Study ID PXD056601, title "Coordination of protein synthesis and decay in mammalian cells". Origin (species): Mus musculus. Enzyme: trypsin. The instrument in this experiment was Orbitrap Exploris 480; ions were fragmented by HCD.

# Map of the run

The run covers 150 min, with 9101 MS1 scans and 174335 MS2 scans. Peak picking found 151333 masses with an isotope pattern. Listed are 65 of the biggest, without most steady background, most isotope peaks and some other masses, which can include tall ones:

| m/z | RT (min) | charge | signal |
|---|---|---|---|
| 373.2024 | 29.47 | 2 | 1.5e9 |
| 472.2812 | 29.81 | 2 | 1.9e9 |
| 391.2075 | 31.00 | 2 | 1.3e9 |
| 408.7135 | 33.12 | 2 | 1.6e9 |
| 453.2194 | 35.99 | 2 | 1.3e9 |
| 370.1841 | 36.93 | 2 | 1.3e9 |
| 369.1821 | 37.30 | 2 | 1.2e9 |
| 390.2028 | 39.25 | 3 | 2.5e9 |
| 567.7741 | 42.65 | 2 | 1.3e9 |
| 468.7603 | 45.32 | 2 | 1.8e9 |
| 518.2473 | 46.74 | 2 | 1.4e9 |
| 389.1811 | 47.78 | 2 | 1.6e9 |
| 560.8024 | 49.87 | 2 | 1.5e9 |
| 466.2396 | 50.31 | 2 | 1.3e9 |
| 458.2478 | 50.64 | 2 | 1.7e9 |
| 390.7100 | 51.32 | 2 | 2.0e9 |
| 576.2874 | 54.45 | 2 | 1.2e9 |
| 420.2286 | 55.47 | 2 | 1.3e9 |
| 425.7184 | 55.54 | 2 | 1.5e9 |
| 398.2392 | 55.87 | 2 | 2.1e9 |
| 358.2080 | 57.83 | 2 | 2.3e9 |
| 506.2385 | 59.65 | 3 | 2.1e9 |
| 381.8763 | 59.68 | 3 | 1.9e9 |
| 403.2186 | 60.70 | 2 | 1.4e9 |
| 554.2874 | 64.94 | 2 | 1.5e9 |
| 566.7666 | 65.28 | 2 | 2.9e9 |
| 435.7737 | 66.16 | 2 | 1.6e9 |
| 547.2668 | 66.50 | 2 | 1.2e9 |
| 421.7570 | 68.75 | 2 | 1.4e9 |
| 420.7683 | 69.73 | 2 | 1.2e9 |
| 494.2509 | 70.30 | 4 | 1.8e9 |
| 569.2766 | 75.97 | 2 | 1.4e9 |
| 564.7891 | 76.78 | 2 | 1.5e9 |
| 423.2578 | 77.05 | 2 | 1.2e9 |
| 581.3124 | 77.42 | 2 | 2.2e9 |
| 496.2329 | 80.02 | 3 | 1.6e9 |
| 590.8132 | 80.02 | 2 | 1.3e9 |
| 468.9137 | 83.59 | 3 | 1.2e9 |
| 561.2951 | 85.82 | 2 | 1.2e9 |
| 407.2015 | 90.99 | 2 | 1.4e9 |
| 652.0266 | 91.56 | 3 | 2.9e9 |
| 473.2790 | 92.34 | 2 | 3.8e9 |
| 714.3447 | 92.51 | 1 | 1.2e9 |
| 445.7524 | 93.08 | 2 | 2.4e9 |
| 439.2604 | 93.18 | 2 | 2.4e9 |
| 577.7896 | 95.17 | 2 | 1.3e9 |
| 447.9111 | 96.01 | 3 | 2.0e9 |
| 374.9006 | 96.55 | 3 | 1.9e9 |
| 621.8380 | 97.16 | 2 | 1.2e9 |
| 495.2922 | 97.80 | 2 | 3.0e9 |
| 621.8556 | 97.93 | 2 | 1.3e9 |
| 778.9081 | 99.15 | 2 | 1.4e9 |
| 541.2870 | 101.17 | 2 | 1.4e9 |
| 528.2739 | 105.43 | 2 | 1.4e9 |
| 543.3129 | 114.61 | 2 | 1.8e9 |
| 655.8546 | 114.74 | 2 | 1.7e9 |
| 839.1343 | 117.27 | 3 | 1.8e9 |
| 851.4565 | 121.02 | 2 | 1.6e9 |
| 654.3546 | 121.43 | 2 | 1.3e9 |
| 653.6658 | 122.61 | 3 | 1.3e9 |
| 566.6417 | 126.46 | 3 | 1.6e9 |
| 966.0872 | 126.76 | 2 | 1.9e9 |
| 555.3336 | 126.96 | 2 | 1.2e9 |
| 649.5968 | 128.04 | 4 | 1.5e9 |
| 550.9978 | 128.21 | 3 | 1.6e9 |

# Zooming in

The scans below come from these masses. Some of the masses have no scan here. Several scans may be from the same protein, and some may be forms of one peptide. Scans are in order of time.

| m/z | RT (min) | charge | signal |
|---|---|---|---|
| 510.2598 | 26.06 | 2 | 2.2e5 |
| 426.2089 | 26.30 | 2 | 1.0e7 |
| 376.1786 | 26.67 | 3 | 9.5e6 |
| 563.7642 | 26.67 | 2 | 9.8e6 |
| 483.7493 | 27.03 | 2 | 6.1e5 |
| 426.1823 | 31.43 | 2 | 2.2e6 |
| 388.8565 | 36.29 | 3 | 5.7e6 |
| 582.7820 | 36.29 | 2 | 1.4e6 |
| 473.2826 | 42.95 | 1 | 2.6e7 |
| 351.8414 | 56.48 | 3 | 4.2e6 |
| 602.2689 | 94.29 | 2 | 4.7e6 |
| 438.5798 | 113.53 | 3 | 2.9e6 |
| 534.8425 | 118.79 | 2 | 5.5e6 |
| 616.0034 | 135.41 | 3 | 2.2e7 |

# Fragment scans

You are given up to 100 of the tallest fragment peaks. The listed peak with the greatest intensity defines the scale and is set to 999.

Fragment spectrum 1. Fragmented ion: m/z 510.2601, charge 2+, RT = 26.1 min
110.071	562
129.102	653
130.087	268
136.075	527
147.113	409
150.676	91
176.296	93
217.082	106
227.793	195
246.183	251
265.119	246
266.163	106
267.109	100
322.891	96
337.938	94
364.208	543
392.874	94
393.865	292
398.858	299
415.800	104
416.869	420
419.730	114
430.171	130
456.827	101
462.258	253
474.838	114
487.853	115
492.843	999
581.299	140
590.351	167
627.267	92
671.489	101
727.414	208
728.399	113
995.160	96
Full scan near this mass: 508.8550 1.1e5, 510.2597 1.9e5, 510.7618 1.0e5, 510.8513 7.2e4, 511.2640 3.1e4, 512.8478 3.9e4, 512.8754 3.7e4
Explained peaks: 147.11 = y1, 246.18 = y2, 462.26 = y4, 590.35 = y5, 727.41 = y6, 364.21 = y6++, 430.17 = b3, 129.10 = y1-H2O, 130.09 = y1-NH3, 419.73 = y7-H2O++, 265.12 = a2, 217.08 = SE internal, 266.16 = HK internal, 267.11 = EH internal, 110.07 = immonium H, 136.08 = immonium Y
Rank 1: YEHKSEVK
Confidence: 99%
Source protein: Nucleolar protein 58 (Nop58, Q6DFW4)

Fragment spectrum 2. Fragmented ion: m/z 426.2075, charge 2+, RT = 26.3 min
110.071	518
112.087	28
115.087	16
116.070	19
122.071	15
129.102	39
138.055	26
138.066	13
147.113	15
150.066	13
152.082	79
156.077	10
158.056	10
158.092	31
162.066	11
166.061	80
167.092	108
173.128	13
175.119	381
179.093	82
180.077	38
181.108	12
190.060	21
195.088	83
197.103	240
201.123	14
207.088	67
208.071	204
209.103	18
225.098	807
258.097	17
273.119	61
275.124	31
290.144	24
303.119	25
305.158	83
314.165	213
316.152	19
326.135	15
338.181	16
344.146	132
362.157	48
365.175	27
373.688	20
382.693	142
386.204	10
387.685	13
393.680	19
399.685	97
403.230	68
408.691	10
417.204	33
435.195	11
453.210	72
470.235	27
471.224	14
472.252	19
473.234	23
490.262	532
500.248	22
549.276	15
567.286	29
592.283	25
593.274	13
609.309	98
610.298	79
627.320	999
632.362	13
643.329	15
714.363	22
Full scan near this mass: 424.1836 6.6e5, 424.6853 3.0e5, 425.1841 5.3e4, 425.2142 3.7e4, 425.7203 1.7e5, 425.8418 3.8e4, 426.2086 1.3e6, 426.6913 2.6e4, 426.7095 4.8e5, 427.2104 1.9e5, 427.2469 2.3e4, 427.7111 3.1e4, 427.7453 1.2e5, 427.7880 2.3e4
Explained peaks: 175.12 = y1, 290.14 = y2, 403.23 = y3, 490.26 = y4, 627.32 = y5, 314.17 = y5++, 382.69 = y6++, 225.10 = b2, 362.16 = b3, 158.09 = y1-NH3, 273.12 = y2-NH3, 386.20 = y3-NH3, 472.25 = y4-H2O, 473.23 = y4-NH3, 609.31 = y5-H2O, 610.30 = y5-NH3, 305.16 = y5-H2O++, 373.69 = y6-H2O++, 207.09 = b2-H2O, 344.15 = b3-H2O, 197.10 = a2, 417.20 = p-H2O++, 173.13 = SL-CO internal, 201.12 = SL internal, 275.12 = HH internal, 316.15 = SLD internal, 338.18 = HSL internal, 453.21 = HSLD internal, 110.07 = immonium H, 112.09 = immonium R-NH3
Rank 1: SHHSLDR
Confidence: 99%
Source protein: Fatty acid synthase (Fasn, P19096)

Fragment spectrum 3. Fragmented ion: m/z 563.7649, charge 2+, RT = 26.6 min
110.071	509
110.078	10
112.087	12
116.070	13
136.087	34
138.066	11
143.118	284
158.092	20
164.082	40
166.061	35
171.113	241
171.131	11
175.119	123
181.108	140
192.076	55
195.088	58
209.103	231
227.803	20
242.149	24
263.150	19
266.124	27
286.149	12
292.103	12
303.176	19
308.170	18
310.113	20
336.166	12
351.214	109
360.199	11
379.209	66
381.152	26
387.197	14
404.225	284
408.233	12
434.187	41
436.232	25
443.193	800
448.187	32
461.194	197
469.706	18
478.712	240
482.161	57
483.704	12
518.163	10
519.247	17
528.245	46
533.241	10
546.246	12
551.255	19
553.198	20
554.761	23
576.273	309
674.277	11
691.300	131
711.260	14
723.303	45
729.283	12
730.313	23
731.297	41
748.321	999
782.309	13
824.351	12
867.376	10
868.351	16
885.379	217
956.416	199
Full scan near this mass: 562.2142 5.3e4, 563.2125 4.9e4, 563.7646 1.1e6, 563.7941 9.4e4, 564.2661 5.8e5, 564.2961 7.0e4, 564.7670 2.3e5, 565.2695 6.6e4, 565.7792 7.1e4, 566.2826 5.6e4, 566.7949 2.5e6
Explained peaks: 175.12 = y1, 303.18 = y2, 404.23 = y3, 519.25 = y4, 576.27 = y5, 691.30 = y6, 748.32 = y7, 885.38 = y8, 443.19 = y8++, 956.42 = y9, 478.71 = y9++, 528.25 = y10++, 171.11 = b2, 242.15 = b3, 379.21 = b4, 436.23 = b5, 551.26 = b6, 723.30 = b8, 824.35 = b9, 158.09 = y1-NH3, 286.15 = y2-NH3, 387.20 = y3-NH3, 674.28 = y6-NH3, 730.31 = y7-H2O, 731.30 = y7-NH3, 867.38 = y8-H2O, 868.35 = y8-NH3, 434.19 = y8-H2O++, 469.71 = y9-H2O++, 533.24 = b6-H2O, 143.12 = a2, 351.21 = a4, 408.23 = a5, 554.76 = p-H2O++, 181.11 = AH-CO internal, 195.09 = HG internal, 209.10 = AH internal, 266.12 = AHG internal, 308.17 = VAH internal, 310.11 = HGD internal, 381.15 = AHGD internal, 110.07 = immonium H, 112.09 = immonium R-NH3
Rank 1: AVAHGDGDTQR
Confidence: 99%
Source protein: Fatty acid synthase (Fasn, P19096)

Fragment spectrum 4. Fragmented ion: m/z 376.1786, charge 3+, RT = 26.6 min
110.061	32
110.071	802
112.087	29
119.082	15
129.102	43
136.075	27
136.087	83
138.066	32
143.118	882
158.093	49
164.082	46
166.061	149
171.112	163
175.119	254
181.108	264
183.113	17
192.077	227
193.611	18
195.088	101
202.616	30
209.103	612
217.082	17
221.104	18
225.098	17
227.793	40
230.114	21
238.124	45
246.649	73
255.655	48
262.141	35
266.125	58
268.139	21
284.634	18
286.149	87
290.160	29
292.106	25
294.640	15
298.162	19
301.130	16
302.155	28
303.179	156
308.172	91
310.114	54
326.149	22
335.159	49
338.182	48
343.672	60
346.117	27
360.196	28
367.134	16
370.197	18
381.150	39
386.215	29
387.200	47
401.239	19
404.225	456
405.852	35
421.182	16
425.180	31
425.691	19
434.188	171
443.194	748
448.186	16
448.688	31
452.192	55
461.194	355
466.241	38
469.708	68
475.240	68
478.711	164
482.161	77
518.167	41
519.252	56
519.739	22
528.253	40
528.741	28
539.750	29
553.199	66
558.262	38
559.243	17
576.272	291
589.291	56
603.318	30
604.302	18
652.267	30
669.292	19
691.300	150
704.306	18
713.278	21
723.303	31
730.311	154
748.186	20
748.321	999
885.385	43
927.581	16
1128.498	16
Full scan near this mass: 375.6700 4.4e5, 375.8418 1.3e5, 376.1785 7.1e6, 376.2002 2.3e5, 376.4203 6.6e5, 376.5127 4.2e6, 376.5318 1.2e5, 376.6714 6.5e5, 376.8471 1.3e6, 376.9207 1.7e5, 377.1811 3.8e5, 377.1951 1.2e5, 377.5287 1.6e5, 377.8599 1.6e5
The same neutral mass as scan 3, in a different charge state and at about the same time. The peaks in common include scan 3's y4, y5, y6, y7, y8, y8++, y9++ and y10++.
Explained peaks: 175.12 = y1, 303.18 = y2, 404.23 = y3, 202.62 = y3++, 519.25 = y4, 576.27 = y5, 691.30 = y6, 748.32 = y7, 885.39 = y8, 443.19 = y8++, 478.71 = y9++, 528.25 = y10++, 171.11 = b2, 723.30 = b8, 158.09 = y1-NH3, 286.15 = y2-NH3, 386.22 = y3-H2O, 387.20 = y3-NH3, 193.61 = y3-H2O++, 558.26 = y5-H2O, 559.24 = y5-NH3, 730.31 = y7-H2O, 434.19 = y8-H2O++, 469.71 = y9-H2O++, 519.74 = y10-NH3++, 143.12 = a2, 181.11 = AH-CO internal, 195.09 = HG internal, 209.10 = AH internal, 217.08 = DT internal, 230.11 = TQ internal, 266.13 = AHG internal, 308.17 = VAH internal, 310.11 = HGD internal, 367.13 = HGDG internal, 381.15 = AHGD internal, 110.07 = immonium H, 112.09 = immonium R-NH3
Rank 1: AVAHGDGDTQR
Confidence: 99%
Source protein: Fatty acid synthase (Fasn, P19096)

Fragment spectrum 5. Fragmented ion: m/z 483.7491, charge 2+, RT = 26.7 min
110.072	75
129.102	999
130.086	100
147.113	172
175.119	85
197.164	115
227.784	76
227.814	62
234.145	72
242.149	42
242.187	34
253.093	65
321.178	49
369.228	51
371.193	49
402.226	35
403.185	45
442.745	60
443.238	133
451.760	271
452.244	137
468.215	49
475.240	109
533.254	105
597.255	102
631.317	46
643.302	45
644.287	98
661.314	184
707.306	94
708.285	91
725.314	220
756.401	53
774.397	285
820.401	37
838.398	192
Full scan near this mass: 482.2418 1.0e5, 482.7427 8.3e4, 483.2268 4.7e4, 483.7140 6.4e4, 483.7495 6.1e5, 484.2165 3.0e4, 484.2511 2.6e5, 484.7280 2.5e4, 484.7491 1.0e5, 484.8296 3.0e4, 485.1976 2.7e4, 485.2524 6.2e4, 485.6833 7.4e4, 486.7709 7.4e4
Explained peaks: 147.11 = y1, 234.15 = y2, 321.18 = y3, 468.22 = y4, 597.26 = y5, 725.31 = y6, 838.40 = y7, 242.19 = b2, 129.10 = y1-H2O, 130.09 = y1-NH3, 533.25 = y5-CH4SO, 661.31 = y6-CH4SO, 707.31 = y6-H2O, 708.29 = y6-NH3, 774.40 = y7-CH4SO, 475.24 = p-NH3++, 371.19 = LQE internal
Rank 1: KLQEM[+15.9949]SSK
Confidence: 99%
Source protein: Fatty acid synthase (Fasn, P19096)

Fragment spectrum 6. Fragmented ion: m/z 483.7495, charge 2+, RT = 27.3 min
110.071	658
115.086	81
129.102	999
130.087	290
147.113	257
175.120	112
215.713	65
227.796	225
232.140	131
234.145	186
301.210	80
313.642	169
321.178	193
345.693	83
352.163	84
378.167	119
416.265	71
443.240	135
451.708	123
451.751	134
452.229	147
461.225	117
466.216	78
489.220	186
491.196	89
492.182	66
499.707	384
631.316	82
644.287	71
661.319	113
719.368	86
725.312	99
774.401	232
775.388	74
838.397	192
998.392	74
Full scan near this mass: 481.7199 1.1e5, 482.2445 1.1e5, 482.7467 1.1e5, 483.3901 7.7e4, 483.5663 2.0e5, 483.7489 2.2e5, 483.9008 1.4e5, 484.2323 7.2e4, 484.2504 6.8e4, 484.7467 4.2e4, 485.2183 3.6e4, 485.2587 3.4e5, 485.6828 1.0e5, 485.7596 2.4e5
The same precursor as scan 5. Recurring here: that scan's y1, y2, y3, y6 and y7.
Explained peaks: 147.11 = y1, 234.15 = y2, 321.18 = y3, 725.31 = y6, 838.40 = y7, 129.10 = y1-H2O, 130.09 = y1-NH3, 661.32 = y6-CH4SO, 774.40 = y7-CH4SO, 451.75 = p-CH4SO++
Rank 1: KLQEM[+15.9949]SSK
Confidence: 99%
Source protein: Fatty acid synthase (Fasn, P19096)

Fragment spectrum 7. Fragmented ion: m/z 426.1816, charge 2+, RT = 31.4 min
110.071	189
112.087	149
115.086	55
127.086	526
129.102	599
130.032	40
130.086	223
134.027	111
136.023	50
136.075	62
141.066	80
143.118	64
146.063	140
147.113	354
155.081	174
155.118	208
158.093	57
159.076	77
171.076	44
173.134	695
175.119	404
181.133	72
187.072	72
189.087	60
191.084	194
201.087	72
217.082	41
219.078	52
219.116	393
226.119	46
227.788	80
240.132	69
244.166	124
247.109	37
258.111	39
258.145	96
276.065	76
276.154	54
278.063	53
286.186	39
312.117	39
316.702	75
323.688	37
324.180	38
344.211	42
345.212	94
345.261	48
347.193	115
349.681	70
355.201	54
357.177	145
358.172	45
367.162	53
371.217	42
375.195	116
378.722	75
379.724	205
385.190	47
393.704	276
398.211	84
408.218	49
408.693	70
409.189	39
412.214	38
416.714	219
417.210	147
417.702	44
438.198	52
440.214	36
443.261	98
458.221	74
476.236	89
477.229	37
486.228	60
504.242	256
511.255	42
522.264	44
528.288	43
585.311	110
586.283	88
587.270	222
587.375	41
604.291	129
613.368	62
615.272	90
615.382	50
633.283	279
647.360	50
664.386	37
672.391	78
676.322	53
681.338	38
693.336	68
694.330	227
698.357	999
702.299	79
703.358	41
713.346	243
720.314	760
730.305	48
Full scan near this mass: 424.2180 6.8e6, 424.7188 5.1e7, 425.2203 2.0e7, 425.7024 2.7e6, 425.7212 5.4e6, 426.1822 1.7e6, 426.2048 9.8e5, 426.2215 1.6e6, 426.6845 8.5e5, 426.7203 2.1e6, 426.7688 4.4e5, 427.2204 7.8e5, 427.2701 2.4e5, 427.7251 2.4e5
Explained peaks: 175.12 = y1, 375.20 = y3, 504.24 = y4, 633.28 = y5, 720.31 = y6, 219.08 = b2, 158.09 = y1-NH3, 358.17 = y3-NH3, 486.23 = y4-H2O, 615.27 = y5-H2O, 702.30 = y6-H2O, 191.08 = a2, 112.09 = immonium R-NH3
Rank 1: MSEEAER
Confidence: 95%
Source protein: Protein FAM177A1 (Fam177a1, Q8BR63)

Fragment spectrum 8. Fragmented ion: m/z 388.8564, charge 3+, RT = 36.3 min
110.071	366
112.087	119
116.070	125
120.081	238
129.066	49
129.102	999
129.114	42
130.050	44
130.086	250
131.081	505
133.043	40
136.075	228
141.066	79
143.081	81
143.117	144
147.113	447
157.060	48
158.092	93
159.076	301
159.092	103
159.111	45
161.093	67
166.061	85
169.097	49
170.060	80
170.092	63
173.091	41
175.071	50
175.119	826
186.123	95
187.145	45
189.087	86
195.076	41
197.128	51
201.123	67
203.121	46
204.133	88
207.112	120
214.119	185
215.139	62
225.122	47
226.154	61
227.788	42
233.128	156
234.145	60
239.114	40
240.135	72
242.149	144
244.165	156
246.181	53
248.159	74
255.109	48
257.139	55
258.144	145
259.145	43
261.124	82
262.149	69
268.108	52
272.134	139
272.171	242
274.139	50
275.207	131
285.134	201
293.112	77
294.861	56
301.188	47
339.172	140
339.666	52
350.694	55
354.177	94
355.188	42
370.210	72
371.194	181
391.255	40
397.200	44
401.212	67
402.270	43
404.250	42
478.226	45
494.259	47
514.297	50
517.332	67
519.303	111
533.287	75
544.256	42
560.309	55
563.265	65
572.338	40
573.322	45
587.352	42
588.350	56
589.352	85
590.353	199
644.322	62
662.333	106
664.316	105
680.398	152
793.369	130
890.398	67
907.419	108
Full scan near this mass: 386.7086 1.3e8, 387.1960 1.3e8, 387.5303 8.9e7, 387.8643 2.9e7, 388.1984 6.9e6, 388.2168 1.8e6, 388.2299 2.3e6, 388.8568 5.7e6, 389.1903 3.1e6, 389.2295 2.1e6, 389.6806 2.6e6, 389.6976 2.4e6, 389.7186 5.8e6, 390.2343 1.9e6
Explained peaks: 147.11 = y1, 275.21 = y2, 404.25 = y3, 533.29 = y4, 662.33 = y5, 793.37 = y6, 907.42 = y7, 159.08 = b2, 258.14 = b3, 129.10 = y1-H2O, 130.09 = y1-NH3, 644.32 = y5-H2O, 890.40 = y7-NH3, 141.07 = b2-H2O, 240.14 = b3-H2O, 354.18 = b4-H2O, 131.08 = a2
Rank 1: SAVNMEEEKK
Confidence: 99%
Source protein: Alpha-mannosidase 2 (Man2a1, P27046)

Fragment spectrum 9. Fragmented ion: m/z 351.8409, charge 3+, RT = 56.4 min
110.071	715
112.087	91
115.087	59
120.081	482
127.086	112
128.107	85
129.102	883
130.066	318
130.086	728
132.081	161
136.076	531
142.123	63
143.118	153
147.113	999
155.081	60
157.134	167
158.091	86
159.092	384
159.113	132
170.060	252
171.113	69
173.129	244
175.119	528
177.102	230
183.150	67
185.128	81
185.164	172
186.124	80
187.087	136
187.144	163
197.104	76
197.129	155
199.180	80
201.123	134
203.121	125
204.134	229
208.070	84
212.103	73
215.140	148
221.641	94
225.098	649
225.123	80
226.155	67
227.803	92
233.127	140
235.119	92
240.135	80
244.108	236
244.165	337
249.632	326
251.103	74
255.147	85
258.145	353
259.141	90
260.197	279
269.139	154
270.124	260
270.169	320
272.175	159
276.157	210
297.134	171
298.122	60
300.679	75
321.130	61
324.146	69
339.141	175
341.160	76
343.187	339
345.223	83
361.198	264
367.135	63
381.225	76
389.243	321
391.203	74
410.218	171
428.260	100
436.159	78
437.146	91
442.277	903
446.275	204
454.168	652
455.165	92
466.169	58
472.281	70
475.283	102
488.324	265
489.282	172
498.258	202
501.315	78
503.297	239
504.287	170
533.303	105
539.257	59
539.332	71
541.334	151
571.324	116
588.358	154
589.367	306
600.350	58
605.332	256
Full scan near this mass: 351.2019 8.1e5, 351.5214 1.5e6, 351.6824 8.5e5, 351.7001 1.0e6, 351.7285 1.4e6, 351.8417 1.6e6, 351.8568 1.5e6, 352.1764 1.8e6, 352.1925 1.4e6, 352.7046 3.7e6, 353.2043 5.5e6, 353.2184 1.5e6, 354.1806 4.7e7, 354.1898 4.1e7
Explained peaks: 147.11 = y1, 260.20 = y2, 446.28 = y3, 503.30 = y4, 600.35 = y5, 300.68 = y5++, 225.10 = b2, 339.14 = b3, 454.17 = b4, 129.10 = y1-H2O, 130.09 = y1-NH3, 321.13 = b3-H2O, 436.16 = b4-H2O, 197.10 = a2, 341.16 = PGW internal, 367.14 = HND internal, 110.07 = immonium H, 159.09 = immonium W
Rank 1: SHNDPGWLK
Confidence: 90%
Also possible: SHNDPGWIK 10%
Mass alone cannot separate the I and L versions.
Source protein: Alpha-mannosidase 2 (Man2a1, P27046) (or a close relative)

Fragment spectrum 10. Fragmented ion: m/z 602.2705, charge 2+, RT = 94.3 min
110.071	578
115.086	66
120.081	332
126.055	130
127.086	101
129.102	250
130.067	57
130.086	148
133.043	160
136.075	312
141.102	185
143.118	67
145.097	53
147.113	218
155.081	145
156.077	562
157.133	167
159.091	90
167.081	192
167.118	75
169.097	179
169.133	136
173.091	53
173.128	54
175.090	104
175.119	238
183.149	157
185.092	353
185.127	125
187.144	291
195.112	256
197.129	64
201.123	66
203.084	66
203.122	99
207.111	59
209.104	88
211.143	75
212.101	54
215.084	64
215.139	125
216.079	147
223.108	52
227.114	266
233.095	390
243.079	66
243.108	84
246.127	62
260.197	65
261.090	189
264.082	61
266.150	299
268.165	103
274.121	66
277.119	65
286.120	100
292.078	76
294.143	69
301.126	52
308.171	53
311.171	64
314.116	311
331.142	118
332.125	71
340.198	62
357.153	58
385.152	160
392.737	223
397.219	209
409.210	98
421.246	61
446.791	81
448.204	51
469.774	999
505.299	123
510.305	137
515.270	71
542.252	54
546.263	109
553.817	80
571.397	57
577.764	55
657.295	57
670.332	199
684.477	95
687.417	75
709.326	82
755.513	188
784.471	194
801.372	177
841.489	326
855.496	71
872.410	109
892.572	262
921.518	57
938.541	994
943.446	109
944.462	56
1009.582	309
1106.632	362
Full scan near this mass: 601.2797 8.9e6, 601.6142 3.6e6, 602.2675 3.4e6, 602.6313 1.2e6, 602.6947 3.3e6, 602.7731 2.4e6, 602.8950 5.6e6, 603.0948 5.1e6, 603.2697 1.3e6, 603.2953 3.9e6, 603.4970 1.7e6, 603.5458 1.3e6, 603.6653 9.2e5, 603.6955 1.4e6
Explained peaks: 156.08 = y1, 227.11 = y2, 340.20 = y3, 397.22 = y4, 510.31 = y5, 670.33 = y6, 801.37 = y7, 872.41 = y8, 943.45 = y9, 261.09 = b2, 332.13 = b3, 209.10 = y2-H2O, 243.08 = b2-H2O, 314.12 = b3-H2O, 385.15 = b4-H2O, 233.10 = a2, 274.12 = MAA internal, 331.14 = C[+57.0215]LG internal, 110.07 = immonium H, 133.04 = immonium C(cam)
Rank 1: EMAAMC[+57.0215]LGLAH
Confidence: 99%
Source protein: Nucleolar protein 58 (Nop58, Q6DFW4)

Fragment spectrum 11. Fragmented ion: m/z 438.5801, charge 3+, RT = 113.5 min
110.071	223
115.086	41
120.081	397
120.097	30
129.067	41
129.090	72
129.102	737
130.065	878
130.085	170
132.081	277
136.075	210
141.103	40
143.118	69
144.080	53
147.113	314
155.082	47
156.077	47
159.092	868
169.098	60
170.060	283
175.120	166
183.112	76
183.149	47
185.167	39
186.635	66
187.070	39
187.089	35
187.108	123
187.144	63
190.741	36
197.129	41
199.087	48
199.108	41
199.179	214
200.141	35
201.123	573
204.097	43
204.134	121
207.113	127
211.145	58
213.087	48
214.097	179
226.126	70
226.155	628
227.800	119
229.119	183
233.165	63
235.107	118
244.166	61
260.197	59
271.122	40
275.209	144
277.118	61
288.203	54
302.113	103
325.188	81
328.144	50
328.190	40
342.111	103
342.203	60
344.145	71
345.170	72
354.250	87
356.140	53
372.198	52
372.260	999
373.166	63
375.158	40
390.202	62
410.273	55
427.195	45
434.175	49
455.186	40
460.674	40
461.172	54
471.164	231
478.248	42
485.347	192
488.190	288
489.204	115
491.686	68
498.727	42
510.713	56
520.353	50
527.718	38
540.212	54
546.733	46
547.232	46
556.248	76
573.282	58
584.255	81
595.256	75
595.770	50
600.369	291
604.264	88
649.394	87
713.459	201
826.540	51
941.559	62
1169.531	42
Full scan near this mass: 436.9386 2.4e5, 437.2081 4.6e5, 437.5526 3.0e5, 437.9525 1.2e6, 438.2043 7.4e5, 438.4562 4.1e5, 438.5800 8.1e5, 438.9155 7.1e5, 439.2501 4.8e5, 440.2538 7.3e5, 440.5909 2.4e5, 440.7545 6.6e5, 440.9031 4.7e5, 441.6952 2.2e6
Explained peaks: 147.11 = y1, 275.21 = y2, 372.26 = y3, 186.64 = y3++, 485.35 = y4, 600.37 = y5, 713.46 = y6, 826.54 = y7, 941.56 = y8, 373.17 = b2, 488.19 = b3, 129.10 = y1-H2O, 130.09 = y1-NH3, 354.25 = y3-H2O, 345.17 = a2, 342.20 = DII internal, 159.09 = immonium W
Rank 1: WWDIIDIPKK
Confidence: 99%
Source protein: Alpha-mannosidase 2 (Man2a1, P27046)

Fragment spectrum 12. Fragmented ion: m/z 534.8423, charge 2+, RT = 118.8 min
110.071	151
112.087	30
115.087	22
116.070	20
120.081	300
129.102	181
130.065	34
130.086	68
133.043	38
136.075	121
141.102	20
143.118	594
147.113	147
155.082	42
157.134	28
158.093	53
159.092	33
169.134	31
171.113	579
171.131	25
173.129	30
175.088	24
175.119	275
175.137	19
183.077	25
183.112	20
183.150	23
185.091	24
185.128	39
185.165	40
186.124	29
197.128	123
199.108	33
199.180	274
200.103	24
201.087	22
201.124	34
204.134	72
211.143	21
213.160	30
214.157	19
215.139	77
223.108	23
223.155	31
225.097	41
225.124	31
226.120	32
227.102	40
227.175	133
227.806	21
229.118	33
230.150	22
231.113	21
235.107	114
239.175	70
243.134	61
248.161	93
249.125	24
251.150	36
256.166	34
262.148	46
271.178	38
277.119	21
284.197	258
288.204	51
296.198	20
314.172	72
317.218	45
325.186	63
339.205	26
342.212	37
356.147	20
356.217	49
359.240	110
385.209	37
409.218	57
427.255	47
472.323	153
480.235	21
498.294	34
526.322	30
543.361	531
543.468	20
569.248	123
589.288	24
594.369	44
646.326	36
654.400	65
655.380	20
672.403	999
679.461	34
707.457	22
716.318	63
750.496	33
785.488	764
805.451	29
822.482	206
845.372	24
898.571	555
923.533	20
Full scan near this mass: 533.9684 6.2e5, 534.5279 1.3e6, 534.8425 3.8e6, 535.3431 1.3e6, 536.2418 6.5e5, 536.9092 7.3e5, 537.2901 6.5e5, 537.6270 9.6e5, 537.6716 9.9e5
Explained peaks: 175.12 = y1, 288.20 = y2, 359.24 = y3, 472.32 = y4, 543.36 = y5, 672.40 = y6, 785.49 = y7, 898.57 = y8, 171.11 = b2, 284.20 = b3, 526.32 = b5, 158.09 = y1-NH3, 271.18 = y2-NH3, 342.21 = y3-NH3, 655.38 = y6-NH3, 143.12 = a2, 157.13 = AL-CO internal, 183.08 = EA-H2O internal, 185.13 = AL internal, 185.17 = VL-CO internal, 199.18 = LL-CO internal, 201.09 = EA internal, 213.16 = VL internal, 215.14 = LE-CO internal, 225.12 = LE-H2O internal, 227.18 = LL internal, 243.13 = LE internal, 256.17 = ALA internal, 314.17 = LEA internal, 356.22 = LLE internal, 385.21 = EALA internal, 427.26 = LLEA internal, 112.09 = immonium R-NH3
Rank 1: AVLLEALALR
Confidence: 99%
Source protein: COP9 signalosome complex subunit 7a (Cops7a, Q9CZ04)

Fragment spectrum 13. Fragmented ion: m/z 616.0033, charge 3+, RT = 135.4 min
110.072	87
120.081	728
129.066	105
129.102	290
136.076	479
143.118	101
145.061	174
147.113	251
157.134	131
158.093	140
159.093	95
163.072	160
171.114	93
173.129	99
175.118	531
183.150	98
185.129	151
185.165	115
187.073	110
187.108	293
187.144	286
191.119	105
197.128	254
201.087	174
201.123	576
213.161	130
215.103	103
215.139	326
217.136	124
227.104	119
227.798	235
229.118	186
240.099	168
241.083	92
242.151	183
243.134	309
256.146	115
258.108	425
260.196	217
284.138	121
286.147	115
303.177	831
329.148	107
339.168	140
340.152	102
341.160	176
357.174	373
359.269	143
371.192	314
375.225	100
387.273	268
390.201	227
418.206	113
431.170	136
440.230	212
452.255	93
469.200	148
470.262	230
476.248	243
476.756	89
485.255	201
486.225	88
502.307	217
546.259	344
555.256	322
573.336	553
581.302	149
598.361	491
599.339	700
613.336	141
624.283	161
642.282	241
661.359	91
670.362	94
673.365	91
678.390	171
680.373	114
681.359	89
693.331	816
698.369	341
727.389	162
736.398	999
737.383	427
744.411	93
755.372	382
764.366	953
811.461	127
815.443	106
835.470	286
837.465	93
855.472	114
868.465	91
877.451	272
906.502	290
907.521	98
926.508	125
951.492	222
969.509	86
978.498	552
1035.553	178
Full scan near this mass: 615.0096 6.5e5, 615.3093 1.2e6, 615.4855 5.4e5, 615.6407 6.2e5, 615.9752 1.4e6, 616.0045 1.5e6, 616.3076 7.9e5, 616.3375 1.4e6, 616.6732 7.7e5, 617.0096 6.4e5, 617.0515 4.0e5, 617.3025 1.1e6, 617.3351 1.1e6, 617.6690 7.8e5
Explained peaks: 175.12 = y1, 387.27 = y3, 502.31 = y4, 573.34 = y5, 736.40 = y6, 835.47 = y7, 906.50 = y8, 1035.55 = y9, 242.15 = b2, 371.19 = b3, 486.23 = b4, 698.37 = b6, 811.46 = b7, 158.09 = y1-NH3, 469.20 = b4-NH3, 581.30 = b5-H2O, 680.37 = b6-H2O, 136.08 = immonium Y
Rank 1: QLEDLVIEAVYADVLR
Confidence: 99%
Source protein: COP9 signalosome complex subunit 7a (Cops7a, Q9CZ04)

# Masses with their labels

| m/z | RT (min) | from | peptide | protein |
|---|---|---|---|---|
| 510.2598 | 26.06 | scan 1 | YEHKSEVK | Nop58 |
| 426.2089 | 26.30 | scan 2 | SHHSLDR | Fasn |
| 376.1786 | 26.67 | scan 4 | AVAHGDGDTQR | Fasn |
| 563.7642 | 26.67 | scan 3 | AVAHGDGDTQR | Fasn |
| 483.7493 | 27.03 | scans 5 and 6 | KLQEM[+15.9949]SSK | Fasn |
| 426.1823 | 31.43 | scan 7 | MSEEAER | Fam177a1 |
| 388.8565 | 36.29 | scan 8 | SAVNMEEEKK | Man2a1 |
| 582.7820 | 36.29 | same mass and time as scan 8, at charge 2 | SAVNMEEEKK | Man2a1 |
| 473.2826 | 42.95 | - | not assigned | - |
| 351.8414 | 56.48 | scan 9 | SHNDPGWLK | Man2a1 (or a close relative) |
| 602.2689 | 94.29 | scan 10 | EMAAMC[+57.0215]LGLAH | Nop58 |
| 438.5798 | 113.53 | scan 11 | WWDIIDIPKK | Man2a1 |
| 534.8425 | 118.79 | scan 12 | AVLLEALALR | Cops7a |
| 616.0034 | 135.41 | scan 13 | QLEDLVIEAVYADVLR | Cops7a |

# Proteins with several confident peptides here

- Scans 1 and 10: 2 peptides of Nucleolar protein 58 (Nop58, Q6DFW4). These scans cover residues 134-144 and 419-426 of its 536 residues.
- Scans 2, 3, 4, 5 and 6: 3 peptides of Fatty acid synthase (Fasn, P19096). These scans cover residues 2109-2119, 2180-2187 and 2400-2406 of its 2504 residues.
- Scans 8, 9 and 11: 3 peptides of Alpha-mannosidase 2 (Man2a1, P27046). These scans cover residues 173-181, 221-230 and 989-998 of its 1150 residues. 1 of the peptides could also come from a close relative.
- Scans 12 and 13: 2 peptides of COP9 signalosome complex subunit 7a (Cops7a, Q9CZ04). These scans cover residues 114-123 and 127-142 of its 275 residues.